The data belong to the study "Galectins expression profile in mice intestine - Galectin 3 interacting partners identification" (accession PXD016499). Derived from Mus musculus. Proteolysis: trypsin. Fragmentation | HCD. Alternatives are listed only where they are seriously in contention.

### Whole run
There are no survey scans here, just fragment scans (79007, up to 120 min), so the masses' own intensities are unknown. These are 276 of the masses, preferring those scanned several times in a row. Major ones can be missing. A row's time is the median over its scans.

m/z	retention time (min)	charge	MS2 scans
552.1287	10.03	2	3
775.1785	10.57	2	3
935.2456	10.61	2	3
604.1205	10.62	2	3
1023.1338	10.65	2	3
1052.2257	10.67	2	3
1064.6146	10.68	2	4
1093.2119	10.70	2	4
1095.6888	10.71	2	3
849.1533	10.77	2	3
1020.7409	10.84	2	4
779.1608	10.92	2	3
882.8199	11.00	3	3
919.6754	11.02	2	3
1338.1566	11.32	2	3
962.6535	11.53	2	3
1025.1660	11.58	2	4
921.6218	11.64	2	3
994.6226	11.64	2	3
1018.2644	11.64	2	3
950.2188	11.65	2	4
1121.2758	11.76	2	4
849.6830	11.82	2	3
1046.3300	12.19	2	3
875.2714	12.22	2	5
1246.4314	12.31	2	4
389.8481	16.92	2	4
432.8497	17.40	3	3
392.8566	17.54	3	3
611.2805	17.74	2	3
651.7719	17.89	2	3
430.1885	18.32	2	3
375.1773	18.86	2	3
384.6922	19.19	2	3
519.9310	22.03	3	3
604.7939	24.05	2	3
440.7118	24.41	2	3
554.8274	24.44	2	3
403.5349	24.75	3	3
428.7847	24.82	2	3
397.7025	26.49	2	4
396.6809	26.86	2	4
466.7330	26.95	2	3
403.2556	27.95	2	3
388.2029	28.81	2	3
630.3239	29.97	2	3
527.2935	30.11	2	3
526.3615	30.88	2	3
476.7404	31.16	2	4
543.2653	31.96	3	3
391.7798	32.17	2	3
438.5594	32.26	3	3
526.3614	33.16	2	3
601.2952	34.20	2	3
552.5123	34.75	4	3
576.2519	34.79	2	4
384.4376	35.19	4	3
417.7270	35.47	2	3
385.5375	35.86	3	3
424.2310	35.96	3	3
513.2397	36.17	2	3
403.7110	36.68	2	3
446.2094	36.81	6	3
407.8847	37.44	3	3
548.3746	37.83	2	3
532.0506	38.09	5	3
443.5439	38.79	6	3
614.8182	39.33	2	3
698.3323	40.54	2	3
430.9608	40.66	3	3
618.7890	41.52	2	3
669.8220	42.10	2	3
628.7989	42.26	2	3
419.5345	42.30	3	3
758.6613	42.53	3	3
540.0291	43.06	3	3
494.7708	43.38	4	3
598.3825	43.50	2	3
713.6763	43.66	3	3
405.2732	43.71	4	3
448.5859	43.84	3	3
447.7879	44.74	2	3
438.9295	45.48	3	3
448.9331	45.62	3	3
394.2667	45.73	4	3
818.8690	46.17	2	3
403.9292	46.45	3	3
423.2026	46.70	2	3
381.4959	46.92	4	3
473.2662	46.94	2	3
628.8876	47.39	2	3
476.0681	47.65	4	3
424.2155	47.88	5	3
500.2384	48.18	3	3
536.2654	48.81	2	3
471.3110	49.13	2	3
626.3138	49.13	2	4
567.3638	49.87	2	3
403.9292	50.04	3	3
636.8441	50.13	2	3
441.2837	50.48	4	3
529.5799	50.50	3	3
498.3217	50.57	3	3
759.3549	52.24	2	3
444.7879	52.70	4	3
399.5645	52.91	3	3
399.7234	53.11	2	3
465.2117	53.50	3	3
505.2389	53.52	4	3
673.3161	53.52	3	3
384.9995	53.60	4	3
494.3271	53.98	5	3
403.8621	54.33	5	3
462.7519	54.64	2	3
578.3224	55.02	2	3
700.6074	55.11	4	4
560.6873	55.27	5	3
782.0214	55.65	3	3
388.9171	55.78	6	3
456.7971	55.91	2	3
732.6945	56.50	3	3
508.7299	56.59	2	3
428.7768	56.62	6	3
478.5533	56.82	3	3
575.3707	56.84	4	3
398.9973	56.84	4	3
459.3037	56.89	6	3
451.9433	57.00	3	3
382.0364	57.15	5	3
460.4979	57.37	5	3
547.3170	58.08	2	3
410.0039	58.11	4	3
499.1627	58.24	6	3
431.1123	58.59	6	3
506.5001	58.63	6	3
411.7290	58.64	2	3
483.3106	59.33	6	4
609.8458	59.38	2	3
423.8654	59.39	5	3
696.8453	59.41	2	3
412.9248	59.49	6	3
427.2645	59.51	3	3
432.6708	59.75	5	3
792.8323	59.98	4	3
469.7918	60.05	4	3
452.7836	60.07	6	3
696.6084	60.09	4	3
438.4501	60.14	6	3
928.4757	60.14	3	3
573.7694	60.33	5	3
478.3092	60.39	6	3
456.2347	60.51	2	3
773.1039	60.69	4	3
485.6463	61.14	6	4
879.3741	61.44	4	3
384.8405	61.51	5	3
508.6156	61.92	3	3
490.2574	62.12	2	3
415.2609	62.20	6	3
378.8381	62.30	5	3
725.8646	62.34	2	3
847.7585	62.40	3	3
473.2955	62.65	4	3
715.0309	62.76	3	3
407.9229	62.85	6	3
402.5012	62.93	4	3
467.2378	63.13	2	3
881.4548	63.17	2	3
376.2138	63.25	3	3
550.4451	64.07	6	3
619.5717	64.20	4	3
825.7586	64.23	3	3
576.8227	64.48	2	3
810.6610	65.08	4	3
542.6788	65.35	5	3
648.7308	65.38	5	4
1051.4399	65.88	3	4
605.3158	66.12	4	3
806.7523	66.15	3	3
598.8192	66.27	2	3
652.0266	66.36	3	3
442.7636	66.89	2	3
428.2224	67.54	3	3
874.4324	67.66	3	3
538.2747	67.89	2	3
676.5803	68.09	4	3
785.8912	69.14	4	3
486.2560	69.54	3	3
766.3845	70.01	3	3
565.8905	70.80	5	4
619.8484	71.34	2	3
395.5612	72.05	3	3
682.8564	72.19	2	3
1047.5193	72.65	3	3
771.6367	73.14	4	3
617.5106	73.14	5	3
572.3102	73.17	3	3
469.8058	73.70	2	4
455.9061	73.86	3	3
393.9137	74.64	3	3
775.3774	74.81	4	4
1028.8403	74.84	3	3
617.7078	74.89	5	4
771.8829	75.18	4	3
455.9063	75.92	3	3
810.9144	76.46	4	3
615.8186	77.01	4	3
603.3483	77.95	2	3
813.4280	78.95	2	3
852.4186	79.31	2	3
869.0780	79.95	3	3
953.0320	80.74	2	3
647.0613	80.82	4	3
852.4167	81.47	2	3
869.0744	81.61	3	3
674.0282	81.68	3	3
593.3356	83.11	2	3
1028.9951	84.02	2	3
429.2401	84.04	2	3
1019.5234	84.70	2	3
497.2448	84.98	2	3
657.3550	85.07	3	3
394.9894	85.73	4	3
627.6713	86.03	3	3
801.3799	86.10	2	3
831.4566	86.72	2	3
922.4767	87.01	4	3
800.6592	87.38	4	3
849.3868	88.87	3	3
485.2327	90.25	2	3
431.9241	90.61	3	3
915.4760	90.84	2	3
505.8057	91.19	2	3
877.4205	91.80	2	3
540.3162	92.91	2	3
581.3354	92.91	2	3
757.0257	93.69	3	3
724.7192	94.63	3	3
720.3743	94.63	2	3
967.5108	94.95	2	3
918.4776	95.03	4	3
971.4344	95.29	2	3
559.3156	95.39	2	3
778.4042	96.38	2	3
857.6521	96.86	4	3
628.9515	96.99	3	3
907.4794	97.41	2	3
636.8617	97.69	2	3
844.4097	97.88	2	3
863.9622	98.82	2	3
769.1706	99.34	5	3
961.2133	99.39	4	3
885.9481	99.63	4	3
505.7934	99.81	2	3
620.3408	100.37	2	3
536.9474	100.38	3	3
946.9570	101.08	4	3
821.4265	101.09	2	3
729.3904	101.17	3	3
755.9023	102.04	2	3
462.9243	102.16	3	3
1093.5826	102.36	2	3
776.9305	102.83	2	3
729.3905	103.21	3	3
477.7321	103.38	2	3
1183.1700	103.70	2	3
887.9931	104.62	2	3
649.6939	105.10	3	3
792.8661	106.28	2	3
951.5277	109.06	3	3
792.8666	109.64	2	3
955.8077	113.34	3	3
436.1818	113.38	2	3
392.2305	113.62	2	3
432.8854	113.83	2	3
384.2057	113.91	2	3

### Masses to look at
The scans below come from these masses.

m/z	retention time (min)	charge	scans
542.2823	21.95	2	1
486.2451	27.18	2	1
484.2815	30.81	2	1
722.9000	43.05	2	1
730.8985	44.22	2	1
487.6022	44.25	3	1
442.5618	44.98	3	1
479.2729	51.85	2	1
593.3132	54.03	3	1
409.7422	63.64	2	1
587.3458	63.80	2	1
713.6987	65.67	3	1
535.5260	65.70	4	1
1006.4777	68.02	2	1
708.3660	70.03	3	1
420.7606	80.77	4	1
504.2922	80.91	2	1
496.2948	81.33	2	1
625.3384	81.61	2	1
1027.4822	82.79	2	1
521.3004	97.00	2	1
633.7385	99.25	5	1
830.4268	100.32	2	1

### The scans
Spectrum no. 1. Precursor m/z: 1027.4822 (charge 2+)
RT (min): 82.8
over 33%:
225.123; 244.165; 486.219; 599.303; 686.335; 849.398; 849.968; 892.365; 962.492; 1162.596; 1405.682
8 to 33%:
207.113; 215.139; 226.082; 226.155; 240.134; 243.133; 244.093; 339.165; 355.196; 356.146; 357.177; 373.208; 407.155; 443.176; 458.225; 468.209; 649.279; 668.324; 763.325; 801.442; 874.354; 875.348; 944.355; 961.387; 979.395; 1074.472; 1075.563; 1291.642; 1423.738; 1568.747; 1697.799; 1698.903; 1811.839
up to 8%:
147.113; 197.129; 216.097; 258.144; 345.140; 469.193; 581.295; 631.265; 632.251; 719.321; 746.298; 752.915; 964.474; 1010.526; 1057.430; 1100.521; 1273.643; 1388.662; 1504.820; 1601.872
Interpreted peaks:
y1 147.113
a2 215.139
TN internal 216.097
b2-H2O 225.123
NE-H2O internal 226.082
y2-H2O 226.155
b2 243.133
NE internal 244.093
y2 244.165
b3-H2O 339.165
TNE internal 345.140
y3-H2O 355.196
PEE internal 356.146
b3 357.177
y3 373.208
NEY internal 407.155
SPEE internal 443.176
a4 458.225
b4-H2O 468.209
b4-NH3 469.193
b4 486.219
y5-H2O 581.295
y5 599.303
b5-H2O 631.265
b5-NH3 632.251
b5 649.279
y6-H2O 668.324
y6 686.335
b6-NH3 746.298
b6 763.325
y7 849.398
b7-H2O 874.354
b7-NH3 875.348
b7 892.365
b8-H2O 961.387
b8 979.395
b9-H2O 1074.472
y9 1075.563
y10 1162.596
y11 1291.642
y12-NH3 1388.662
y12 1405.682
y13 1568.747
y14 1697.799
y15 1811.839
Likeliest peptide: [Acetyl]-VTNEYNESLLYSPEEPK, 0.45 or none of these, 0.55

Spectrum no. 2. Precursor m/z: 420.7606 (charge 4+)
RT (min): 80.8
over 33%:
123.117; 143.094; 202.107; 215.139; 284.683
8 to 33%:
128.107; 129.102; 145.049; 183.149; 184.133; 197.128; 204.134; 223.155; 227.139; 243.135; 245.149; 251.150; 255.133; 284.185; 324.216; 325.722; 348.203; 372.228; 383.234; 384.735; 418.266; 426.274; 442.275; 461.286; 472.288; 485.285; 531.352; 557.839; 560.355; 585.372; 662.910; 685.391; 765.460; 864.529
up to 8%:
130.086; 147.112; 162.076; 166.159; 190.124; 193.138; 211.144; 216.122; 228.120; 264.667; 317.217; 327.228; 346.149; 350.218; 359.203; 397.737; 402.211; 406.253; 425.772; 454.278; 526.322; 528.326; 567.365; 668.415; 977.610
Interpreted peaks:
y1-H2O 129.102
y1-NH3 130.086
y1 147.112
y2 204.134
a2 215.139
b2 243.135
y3 317.217
PIH internal 348.203
HIV internal 350.218
y10 3+ 372.228
y7 2+ 383.234
y4 418.266
y12 3+ 442.275
IPIH internal 461.286
y5 531.352
y10 2+ 557.839
PIHIV internal 560.355
y12 2+ 662.910
y6 668.415
y7 765.460
y8 864.529
y9 977.610
Likeliest peptide: IEIPIHIVPHITIGK, 0.99

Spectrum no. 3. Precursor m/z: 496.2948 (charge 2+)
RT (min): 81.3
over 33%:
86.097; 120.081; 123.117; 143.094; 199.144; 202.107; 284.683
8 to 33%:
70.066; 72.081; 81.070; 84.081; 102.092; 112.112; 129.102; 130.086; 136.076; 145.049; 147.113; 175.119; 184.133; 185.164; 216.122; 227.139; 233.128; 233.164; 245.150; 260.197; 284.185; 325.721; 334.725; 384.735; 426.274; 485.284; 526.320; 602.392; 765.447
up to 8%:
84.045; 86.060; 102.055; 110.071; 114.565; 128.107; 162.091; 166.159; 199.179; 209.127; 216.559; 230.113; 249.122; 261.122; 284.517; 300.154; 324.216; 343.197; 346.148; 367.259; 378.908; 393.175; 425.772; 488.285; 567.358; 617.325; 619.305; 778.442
Interpreted peaks:
imm. Q-NH3 84.045
imm. K-NH3 84.081
imm. L/I 86.097
a1 112.112
y1-H2O 129.102
y1-NH3 130.086
imm. Y 136.076
y1 147.113
a2 199.144
b2-H2O 209.127
b2 227.139
y2 260.197
TQL internal 343.197
YTQ internal 393.175
y5 602.392
b5 619.305
y6 765.447
Likeliest peptide: [Delta:H(2)C(2)]-LSYTQLLK, 0.70 or none of these, 0.30

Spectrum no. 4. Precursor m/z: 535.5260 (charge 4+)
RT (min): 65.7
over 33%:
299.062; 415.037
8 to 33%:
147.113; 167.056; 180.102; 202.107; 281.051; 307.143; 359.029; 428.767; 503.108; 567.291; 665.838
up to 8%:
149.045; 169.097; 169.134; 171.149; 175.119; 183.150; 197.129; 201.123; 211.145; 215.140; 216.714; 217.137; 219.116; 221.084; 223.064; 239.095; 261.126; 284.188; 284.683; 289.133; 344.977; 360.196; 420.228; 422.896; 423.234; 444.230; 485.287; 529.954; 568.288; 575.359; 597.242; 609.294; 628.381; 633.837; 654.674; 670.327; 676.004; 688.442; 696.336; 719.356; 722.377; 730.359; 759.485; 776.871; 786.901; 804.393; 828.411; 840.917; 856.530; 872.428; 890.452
Interpreted peaks:
y1 147.113
b2-CH4SO 197.129
b2 261.126
y2-H2O 289.133
y2 307.143
b3 360.196
y3 420.228
b11 3+ 444.230
y4 567.291
b11 2+ 665.838
y16 3+ 676.004
y5 696.336
y11 2+ 719.356
b12 2+ 722.377
y12 2+ 776.871
b13 2+ 786.901
y13 2+ 840.917
y14 2+ 890.452
Likeliest peptide: IM[Oxidation]VVKDVEREDIEFIC[Carbamidomethyl]K, 0.99

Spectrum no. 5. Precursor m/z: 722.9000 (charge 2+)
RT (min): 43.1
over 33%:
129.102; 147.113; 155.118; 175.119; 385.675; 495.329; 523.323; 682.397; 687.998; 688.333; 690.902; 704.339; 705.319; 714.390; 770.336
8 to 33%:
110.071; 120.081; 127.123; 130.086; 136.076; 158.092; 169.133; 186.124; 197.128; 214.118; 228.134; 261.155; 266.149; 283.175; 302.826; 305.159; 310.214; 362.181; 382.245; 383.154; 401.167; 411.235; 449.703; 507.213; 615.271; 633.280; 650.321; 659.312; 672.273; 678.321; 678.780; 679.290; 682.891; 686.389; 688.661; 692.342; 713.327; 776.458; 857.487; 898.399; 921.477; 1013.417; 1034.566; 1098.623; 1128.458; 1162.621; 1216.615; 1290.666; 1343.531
Interpreted peaks:
a1 127.123
b1 155.118
y1-NH3 158.092
y1 175.119
b2-NH3 266.149
b2 283.175
b3 411.235
y5 650.321
precursor-CH4SO 2+ 690.902
y6-NH3 704.339
precursor-NH3 2+ 714.390
y8 921.477
y9 1034.566
y10-CH4SO 1098.623
y10 1162.621
y11 1290.666
Likeliest peptide: [Delta:H(2)C(2)]-KQQISLATQM[Oxidation]VR, 0.70 or none of these, 0.30

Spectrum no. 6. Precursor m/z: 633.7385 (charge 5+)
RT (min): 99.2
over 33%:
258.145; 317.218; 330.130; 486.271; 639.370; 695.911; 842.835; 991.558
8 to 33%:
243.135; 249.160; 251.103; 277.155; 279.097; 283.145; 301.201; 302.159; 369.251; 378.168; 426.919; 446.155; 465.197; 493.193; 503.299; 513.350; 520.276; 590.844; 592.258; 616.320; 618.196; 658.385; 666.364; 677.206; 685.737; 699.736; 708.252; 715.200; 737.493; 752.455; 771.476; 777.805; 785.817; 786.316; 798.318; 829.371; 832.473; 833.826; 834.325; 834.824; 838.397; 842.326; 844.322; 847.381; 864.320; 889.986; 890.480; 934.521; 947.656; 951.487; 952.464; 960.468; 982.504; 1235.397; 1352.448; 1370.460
Interpreted peaks: -
Likeliest peptide: unidentified

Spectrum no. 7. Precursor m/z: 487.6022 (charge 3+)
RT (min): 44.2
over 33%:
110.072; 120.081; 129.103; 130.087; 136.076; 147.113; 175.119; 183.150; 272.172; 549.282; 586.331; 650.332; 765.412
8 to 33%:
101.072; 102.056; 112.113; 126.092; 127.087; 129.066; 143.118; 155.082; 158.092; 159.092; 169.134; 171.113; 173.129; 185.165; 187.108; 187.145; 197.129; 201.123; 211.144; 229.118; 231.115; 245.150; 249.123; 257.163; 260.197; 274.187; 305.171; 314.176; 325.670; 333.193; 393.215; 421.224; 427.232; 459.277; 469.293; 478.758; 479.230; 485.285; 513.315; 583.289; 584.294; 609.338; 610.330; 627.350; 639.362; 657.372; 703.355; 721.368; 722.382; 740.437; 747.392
Interpreted peaks:
imm. Q 101.072
a1 143.118
y1-NH3 158.092
b1 171.113
y1 175.119
y2-NH3 257.163
y2 274.187
b5-H2O 2+ 305.171
b5 2+ 314.176
y5 2+ 325.670
y3 421.224
b3 427.232
y4-CH4SO 485.285
y4 549.282
y5-CH4SO 586.331
b5-H2O 609.338
b5-NH3 610.330
b5 627.350
y5 650.332
y6-CH4SO 657.372
y6-H2O 703.355
y6 721.368
b6 740.437
Likeliest peptide: [Acetyl]-KQQISLATQM[Oxidation]VR, 0.55 or none of these, 0.45

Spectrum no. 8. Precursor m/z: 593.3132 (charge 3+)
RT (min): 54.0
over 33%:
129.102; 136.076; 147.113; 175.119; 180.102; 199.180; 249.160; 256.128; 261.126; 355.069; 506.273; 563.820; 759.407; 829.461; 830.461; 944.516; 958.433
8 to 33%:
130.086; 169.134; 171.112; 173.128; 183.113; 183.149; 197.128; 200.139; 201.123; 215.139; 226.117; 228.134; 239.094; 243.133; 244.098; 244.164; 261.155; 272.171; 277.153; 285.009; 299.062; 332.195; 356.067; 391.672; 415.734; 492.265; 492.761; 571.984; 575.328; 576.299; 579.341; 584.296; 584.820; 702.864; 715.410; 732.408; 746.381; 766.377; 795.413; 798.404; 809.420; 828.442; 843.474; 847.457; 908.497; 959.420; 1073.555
Interpreted peaks:
y1-H2O 129.102
y1-NH3 130.086
imm. Y 136.076
y1 147.113
b2-CH4SO 197.128
b2 261.126
y2 261.155
y3 332.195
y11 2+ 563.820
precursor-CH4SO 3+ 571.984
y13 2+ 702.864
y7 715.410
Likeliest peptide: LM[Oxidation]IYDARPSVNAVANK, 0.90

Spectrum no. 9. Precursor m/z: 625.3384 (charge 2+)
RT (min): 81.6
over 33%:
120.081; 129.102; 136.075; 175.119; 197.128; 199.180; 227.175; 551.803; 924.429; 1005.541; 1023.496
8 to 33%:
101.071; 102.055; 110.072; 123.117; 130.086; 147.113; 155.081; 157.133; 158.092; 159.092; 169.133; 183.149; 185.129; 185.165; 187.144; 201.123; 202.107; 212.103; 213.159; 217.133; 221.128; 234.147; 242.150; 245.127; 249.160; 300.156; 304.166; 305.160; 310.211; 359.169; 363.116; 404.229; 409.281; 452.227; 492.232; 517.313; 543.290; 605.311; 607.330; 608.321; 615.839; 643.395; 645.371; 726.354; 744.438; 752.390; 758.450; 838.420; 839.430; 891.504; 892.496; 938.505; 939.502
Interpreted peaks:
imm. E 102.055
imm. F 120.081
y1-H2O 129.102
y1-NH3 130.086
y1 147.113
a2 199.180
b2 227.175
y2 234.147
y4 492.232
y5 605.311
b6 645.371
y6 752.390
b7 758.450
y8 924.429
y9 1023.496
Likeliest peptide: LLVGDFIEESK, 0.99

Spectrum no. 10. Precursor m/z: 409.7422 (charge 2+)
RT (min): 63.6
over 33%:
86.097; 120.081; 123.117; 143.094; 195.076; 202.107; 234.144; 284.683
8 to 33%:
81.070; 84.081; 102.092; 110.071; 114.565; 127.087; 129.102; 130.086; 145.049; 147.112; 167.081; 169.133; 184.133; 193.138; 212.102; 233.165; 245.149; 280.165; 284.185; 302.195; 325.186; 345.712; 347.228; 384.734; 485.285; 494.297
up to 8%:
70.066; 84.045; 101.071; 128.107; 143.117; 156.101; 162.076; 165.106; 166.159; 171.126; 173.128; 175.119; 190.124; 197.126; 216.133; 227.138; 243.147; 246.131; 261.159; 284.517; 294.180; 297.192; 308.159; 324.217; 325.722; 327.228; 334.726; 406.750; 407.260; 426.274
Interpreted peaks:
imm. Q-NH3 84.045
imm. K-NH3 84.081
imm. L/I 86.097
imm. Q 101.071
imm. F 120.081
a1 127.087
y1-H2O 129.102
y1-NH3 130.086
y1 147.112
b2-NH3 195.076
b2 212.102
y2-H2O 216.133
y2 234.144
a3 297.192
b3-NH3 308.159
b3 325.186
y3 347.228
y4 494.297
Likeliest peptide: [Delta:H(2)C(2)]-QGLFLSK, 0.80 or none of these, 0.20

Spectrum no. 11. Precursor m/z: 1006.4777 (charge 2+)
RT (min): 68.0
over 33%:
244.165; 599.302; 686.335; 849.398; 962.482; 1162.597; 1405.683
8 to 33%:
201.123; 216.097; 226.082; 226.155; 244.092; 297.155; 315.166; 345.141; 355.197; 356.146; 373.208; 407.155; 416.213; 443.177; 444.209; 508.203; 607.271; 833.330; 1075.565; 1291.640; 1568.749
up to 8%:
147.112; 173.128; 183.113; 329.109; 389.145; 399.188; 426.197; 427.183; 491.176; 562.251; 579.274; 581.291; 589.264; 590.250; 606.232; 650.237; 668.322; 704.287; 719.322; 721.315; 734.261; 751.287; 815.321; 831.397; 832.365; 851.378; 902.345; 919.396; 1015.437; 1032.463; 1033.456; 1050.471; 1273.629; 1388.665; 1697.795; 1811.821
Interpreted peaks:
y1 147.112
a2 173.128
b2-H2O 183.113
b2 201.123
TN internal 216.097
NE-H2O internal 226.082
y2-H2O 226.155
NE internal 244.092
y2 244.165
b3-H2O 297.155
b3 315.166
TNE internal 345.141
y3-H2O 355.197
PEE internal 356.146
y3 373.208
NEY-H2O internal 389.145
NEY internal 407.155
a4 416.213
b4-H2O 426.197
b4-NH3 427.183
SPEE internal 443.177
b4 444.209
TNEY internal 508.203
a5 579.274
y5-H2O 581.291
b5-H2O 589.264
b5-NH3 590.250
y5 599.302
b5 607.271
y6-H2O 668.322
y6 686.335
b6-NH3 704.287
b6 721.315
y7-NH3 832.365
b7-NH3 833.330
y7 849.398
y8 962.482
b9-H2O 1032.463
b9 1050.471
y9 1075.565
y10 1162.597
y11-H2O 1273.629
y11 1291.640
y12-NH3 1388.665
y12 1405.683
y13 1568.749
y14 1697.795
y15 1811.821
Likeliest peptide: VTNEYNESLLYSPEEPK, 0.99

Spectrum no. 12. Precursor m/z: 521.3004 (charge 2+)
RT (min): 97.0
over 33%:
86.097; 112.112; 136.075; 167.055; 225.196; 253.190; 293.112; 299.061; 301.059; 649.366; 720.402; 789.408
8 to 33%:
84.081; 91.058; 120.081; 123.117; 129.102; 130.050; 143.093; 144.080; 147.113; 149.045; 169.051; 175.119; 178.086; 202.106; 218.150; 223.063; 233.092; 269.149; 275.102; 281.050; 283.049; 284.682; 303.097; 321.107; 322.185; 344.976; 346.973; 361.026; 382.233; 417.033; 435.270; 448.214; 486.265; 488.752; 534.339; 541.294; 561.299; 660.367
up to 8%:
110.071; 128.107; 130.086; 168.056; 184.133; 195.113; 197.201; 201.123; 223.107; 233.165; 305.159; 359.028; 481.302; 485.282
Interpreted peaks:
imm. L/I 86.097
a1 112.112
y1 175.119
a2 225.196
b2 253.190
b3 382.233
y4 448.214
b4 481.302
y5 561.299
y6 660.367
y7 789.408
Likeliest peptide: [Delta:H(2)C(2)]-LLEVLSGER, 0.45 or [Delta:H(2)C(2)]-LLEVISGER, 0.45 or none of these, 0.10
I/L variants: identical fragment masses.

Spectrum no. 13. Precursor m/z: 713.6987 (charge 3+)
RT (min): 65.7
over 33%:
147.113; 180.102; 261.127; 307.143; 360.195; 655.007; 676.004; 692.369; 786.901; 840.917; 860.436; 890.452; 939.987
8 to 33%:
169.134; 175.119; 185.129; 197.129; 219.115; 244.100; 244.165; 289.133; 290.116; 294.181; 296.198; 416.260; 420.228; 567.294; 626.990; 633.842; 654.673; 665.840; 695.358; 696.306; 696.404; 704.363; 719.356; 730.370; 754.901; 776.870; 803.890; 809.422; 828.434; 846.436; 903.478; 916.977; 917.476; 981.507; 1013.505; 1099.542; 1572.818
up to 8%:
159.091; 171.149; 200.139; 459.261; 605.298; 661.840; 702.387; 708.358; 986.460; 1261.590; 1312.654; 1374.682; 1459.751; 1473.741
Same neutral mass as scan 4, in a different charge state and at about the same time. Shared peaks include that scan's y2, y3, y4, y11 2+, y12 2+, y13 2+, y14 2+ and y16 3+.
Interpreted peaks:
y1 147.113
b2-CH4SO 197.129
b2 261.127
y2-H2O 289.133
y2-NH3 290.116
b5 2+ 294.181
b3-CH4SO 296.198
y2 307.143
b3 360.195
y3 420.228
b4 459.261
y4 567.294
y9 2+ 605.298
y15 3+ 626.990
b11 2+ 665.840
y16 3+ 676.004
precursor-CH4SO 3+ 692.369
b6 702.387
y11 2+ 719.356
y12 2+ 776.870
b13 2+ 786.901
y6 809.422
y13 2+ 840.917
b14 2+ 860.436
y14 2+ 890.452
b15 2+ 916.977
b15 2+ M+1 917.476
y15 2+ 939.987
y16-CH4SO 2+ 981.507
y16 2+ 1013.505
b11-H2O 1312.654
Likeliest peptide: IM[Oxidation]VVKDVEREDIEFIC[Carbamidomethyl]K, 0.99

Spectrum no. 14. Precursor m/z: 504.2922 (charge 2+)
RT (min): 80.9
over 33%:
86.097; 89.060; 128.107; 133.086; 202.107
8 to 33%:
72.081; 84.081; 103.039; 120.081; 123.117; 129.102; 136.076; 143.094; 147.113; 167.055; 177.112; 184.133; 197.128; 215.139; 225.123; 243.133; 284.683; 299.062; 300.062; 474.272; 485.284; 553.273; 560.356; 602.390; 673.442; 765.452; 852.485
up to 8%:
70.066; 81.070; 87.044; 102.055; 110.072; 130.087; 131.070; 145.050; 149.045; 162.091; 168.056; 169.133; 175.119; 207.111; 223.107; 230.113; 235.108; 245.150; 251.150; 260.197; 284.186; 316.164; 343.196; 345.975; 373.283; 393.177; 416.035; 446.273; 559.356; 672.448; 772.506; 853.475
Interpreted peaks:
imm. K-NH3 84.081
imm. L/I 86.097
a1 128.107
y1-H2O 129.102
y1-NH3 130.087
imm. Y 136.076
y1 147.113
a2 215.139
b2-H2O 225.123
b2 243.133
y2 260.197
TQL internal 343.196
y3 373.283
YTQ internal 393.177
y5 602.390
y6 765.452
y7 852.485
Likeliest peptide: [Acetyl]-LSYTQLLK, 0.70 or none of these, 0.30

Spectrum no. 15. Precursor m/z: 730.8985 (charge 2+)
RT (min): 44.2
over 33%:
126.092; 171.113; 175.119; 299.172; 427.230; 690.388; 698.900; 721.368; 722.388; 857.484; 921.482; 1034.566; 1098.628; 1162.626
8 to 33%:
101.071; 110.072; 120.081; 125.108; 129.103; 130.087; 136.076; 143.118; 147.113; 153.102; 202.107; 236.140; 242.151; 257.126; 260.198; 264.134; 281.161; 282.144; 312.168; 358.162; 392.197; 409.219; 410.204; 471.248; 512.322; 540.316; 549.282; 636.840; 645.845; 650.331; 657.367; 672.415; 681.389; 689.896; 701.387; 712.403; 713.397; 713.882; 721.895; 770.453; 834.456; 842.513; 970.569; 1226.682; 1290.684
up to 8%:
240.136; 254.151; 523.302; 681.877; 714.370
Interpreted peaks:
imm. Q 101.071
a1 143.118
b1 171.113
y1 175.119
QI internal 242.151
QQ internal 257.126
b2-H2O 281.161
b2-NH3 282.144
b2 299.172
b3-H2O 409.219
b3-NH3 410.204
b3 427.230
a4 512.322
b4 540.316
y4 549.282
y11-H2O 2+ 636.840
y11 2+ 645.845
y5 650.331
y6-CH4SO 657.367
precursor-CH4SO 2+ 698.900
y6 721.368
precursor-H2O 2+ 721.895
precursor-NH3 2+ 722.388
y7-CH4SO 770.453
y7 834.456
y8-CH4SO 857.484
y8 921.482
y9-CH4SO 970.569
y9 1034.566
y10-CH4SO 1098.628
y10 1162.626
y11-CH4SO 1226.682
y11 1290.684
Likeliest peptide: [Acetyl]-KQQISLATQM[Oxidation]VR, 0.90

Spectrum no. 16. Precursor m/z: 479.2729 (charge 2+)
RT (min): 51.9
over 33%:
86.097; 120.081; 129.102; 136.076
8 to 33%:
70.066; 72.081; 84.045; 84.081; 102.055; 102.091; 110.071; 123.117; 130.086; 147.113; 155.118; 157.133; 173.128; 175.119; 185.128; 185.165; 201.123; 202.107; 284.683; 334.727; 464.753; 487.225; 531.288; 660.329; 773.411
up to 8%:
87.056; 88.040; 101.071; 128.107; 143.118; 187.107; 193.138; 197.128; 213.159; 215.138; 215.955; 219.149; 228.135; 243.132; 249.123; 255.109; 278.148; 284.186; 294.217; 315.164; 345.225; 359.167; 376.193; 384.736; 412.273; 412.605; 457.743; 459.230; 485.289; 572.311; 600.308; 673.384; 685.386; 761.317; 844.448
Interpreted peaks:
imm. E-H2O 84.045
imm. L/I 86.097
imm. E 102.055
a2 157.133
y1 175.119
b2 185.128
y3 345.225
y5 531.288
y6 660.329
y7 773.411
y8 844.448
Likeliest peptide: IALEGEIGR, 0.99

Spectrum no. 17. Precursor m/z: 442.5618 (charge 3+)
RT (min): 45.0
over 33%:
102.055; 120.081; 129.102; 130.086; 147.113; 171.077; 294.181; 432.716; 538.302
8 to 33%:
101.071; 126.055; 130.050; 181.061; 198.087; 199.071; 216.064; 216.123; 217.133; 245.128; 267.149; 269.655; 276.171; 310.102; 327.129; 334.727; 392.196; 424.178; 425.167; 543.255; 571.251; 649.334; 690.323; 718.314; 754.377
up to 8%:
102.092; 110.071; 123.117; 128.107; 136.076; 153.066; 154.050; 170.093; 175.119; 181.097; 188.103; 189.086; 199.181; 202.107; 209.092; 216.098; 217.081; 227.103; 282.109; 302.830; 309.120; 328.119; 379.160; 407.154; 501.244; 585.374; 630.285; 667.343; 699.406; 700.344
Interpreted peaks:
a1 102.055
imm. Y 136.076
y1 175.119
b2-H2O 209.092
b2 227.103
y3 501.244
y4 630.285
Likeliest peptide: EPLIDKEYYR, 0.50 or none of these, 0.50

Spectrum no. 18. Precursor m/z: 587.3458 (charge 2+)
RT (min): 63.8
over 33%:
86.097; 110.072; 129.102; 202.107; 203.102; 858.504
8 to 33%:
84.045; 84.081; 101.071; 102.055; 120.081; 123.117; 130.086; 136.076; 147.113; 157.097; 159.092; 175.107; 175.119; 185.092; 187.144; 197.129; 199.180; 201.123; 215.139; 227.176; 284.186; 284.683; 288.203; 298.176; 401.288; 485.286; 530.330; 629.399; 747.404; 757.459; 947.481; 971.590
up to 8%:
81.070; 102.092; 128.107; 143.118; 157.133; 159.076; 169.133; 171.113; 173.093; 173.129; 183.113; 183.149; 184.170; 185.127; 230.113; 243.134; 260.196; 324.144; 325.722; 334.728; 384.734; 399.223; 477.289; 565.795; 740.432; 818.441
Interpreted peaks:
imm. E-H2O 84.045
imm. L/I 86.097
imm. Q 101.071
imm. E 102.055
a2 175.107
y1 175.119
b2-H2O 185.092
TL-CO internal 187.144
TL-H2O internal 197.129
II-CO internal 199.180
b2 203.102
TL internal 215.139
II internal 227.176
TQ internal 230.113
EI internal 243.134
y2 288.203
b3-H2O 298.176
b4-H2O 399.223
y3 401.288
y8-H2O 2+ 477.289
y4 530.330
y5 629.399
y6-NH3 740.432
y6 757.459
y7 858.504
y8 971.590
Likeliest peptide: TTLTQVEIIR, 0.99

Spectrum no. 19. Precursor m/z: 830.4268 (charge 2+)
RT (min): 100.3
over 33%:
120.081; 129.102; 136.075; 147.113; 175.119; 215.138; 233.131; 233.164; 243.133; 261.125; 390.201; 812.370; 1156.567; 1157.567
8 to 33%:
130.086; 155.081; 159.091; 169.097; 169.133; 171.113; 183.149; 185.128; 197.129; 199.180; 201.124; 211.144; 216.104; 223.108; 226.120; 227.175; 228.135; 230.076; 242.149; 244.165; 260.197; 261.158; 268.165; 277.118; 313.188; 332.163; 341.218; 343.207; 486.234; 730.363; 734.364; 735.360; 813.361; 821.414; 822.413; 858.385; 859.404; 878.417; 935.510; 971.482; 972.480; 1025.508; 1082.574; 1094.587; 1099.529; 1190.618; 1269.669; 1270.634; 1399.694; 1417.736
Interpreted peaks:
imm. F 120.081
imm. Y 136.075
y1 175.119
a2 215.138
b2 243.133
b3 390.201
precursor-NH3 2+ 821.414
y6 858.385
y7 971.482
y7 M+1 972.480
y8 1099.529
y9 1156.567
y9 M+1 1157.567
y10 1269.669
y11-NH3 1399.694
Likeliest peptide: IEFIGQIELYYDR selected as M+1, 0.99

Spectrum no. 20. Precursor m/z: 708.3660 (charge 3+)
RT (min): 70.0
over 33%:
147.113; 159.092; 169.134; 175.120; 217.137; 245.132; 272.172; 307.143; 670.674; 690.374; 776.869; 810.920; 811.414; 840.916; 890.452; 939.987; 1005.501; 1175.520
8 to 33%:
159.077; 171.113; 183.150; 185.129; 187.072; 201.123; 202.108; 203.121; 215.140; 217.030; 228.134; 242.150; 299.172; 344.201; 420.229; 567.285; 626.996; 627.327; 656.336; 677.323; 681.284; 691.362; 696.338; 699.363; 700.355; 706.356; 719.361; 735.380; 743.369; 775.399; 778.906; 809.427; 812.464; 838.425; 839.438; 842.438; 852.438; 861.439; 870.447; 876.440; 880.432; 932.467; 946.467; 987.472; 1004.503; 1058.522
Relative to scan 13, the neutral mass is about 16.00 Da lighter. Shared peaks include that scan's y3, y6, y11 2+, y12 2+, y13 2+, y14 2+, y15 2+ and y15 3+. Shifted by that mass, divided by the ion's charge: scan 13's b2 to 245.132, b3 to 344.201, b13 2+ to 778.906, b14 2+ to 852.438, y16 2+ to 1005.501.
Interpreted peaks:
y1 147.113
a2 217.137
b2 245.132
y2 307.143
b3 344.201
y3 420.229
y15 3+ 626.996
y15 3+ M+1 627.327
y16 3+ 670.674
y5 696.338
y11 2+ 719.361
y12 2+ 776.869
b13 2+ 778.906
y6 809.427
y13 2+ 840.916
b14 2+ 852.438
y14 2+ 890.452
y15 2+ 939.987
y16 2+ 1005.501
Likeliest peptide: IMVVKDVEREDIEFIC[Carbamidomethyl]K, 0.99

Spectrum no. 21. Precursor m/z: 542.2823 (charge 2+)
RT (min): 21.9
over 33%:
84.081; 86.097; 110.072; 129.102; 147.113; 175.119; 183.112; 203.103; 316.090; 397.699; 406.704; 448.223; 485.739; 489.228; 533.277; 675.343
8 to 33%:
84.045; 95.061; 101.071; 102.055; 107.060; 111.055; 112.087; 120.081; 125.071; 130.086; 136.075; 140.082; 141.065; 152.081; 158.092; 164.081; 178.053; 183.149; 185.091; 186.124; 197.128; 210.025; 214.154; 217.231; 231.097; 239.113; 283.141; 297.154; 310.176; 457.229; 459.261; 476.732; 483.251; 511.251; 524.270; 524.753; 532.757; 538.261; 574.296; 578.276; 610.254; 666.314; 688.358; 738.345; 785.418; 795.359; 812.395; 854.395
Interpreted peaks:
imm. L/I 86.097
imm. H 110.072
imm. R-NH3 112.087
y1-NH3 158.092
y1 175.119
y7-H2O 2+ 397.699
y7 2+ 406.704
y8-H2O 2+ 448.223
y8 2+ 457.229
y9-H2O 2+ 476.732
y9 2+ 485.739
precursor-H2O 2+ 533.277
y5 574.296
y6 675.343
y7 812.395
Likeliest peptide: LGTHTDNIGR, 0.99

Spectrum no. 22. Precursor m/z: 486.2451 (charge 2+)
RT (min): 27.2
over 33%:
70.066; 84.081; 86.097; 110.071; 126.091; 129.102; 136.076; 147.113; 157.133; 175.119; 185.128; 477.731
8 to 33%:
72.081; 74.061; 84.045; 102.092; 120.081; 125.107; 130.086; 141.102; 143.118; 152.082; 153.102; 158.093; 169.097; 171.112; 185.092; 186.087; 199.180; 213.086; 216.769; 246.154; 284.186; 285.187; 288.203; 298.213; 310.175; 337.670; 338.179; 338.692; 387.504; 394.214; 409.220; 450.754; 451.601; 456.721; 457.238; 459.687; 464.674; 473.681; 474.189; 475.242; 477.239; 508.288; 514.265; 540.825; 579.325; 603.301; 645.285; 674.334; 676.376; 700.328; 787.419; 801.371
Interpreted peaks:
imm. T 74.061
imm. E-H2O 84.045
imm. K-NH3 84.081
imm. F 120.081
y1-H2O 129.102
y1-NH3 130.086
imm. Y 136.076
a1 143.118
y1 147.113
b1 171.112
y2 310.175
precursor-H2O 2+ 477.239
precursor-NH3 2+ 477.731
y4 514.265
b6-NH3 645.285
y6 700.328
y7 801.371
Likeliest peptide: [Acetyl]-KTGEGFYK, 0.90

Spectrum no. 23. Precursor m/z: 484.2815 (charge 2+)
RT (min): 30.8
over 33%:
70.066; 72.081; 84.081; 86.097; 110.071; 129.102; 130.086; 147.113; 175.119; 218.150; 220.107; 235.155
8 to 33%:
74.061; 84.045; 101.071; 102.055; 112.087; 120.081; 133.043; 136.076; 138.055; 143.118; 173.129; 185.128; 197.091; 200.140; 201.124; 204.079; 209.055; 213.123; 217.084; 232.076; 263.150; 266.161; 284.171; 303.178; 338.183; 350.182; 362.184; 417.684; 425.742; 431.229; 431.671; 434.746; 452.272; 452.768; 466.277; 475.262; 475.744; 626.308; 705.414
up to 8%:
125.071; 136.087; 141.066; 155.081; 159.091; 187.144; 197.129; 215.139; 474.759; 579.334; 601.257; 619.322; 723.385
Interpreted peaks:
imm. V 72.081
imm. T 74.061
imm. K-NH3 84.081
imm. L/I 86.097
imm. H 110.071
y1-H2O 129.102
y1-NH3 130.086
y1 147.113
y2-H2O 200.140
y2-NH3 201.124
y2 218.150
a2 235.155
b2 263.150
b3 350.182
b6-H2O 619.322
y7 705.414
Likeliest peptide: [Delta:H(2)C(2)]-VHSVSTLAK, 0.60 or none of these, 0.40

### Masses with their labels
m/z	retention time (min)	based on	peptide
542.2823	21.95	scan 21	LGTHTDNIGR
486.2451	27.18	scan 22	[Acetyl]-KTGEGFYK
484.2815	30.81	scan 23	[Delta:H(2)C(2)]-VHSVSTLAK (uncertain)
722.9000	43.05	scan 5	[Delta:H(2)C(2)]-KQQISLATQM[Oxidation]VR (uncertain)
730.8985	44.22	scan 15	[Acetyl]-KQQISLATQM[Oxidation]VR
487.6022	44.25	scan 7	[Acetyl]-KQQISLATQM[Oxidation]VR (uncertain)
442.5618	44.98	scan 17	EPLIDKEYYR (uncertain)
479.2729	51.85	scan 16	IALEGEIGR
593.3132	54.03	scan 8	LM[Oxidation]IYDARPSVNAVANK
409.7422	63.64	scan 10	[Delta:H(2)C(2)]-QGLFLSK (uncertain)
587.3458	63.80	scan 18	TTLTQVEIIR
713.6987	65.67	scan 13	IM[Oxidation]VVKDVEREDIEFIC[Carbamidomethyl]K
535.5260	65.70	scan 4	IM[Oxidation]VVKDVEREDIEFIC[Carbamidomethyl]K
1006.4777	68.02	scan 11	VTNEYNESLLYSPEEPK
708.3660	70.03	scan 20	IMVVKDVEREDIEFIC[Carbamidomethyl]K
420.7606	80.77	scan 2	IEIPIHIVPHITIGK
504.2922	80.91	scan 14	[Acetyl]-LSYTQLLK (uncertain)
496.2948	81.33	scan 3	[Delta:H(2)C(2)]-LSYTQLLK (uncertain)
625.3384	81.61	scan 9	LLVGDFIEESK
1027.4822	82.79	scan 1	[Acetyl]-VTNEYNESLLYSPEEPK (only a guess)
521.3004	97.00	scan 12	[Delta:H(2)C(2)]-LLEVLSGER (I or L uncertain)
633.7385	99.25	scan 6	unassigned
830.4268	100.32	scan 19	IEFIGQIELYYDR selected as M+1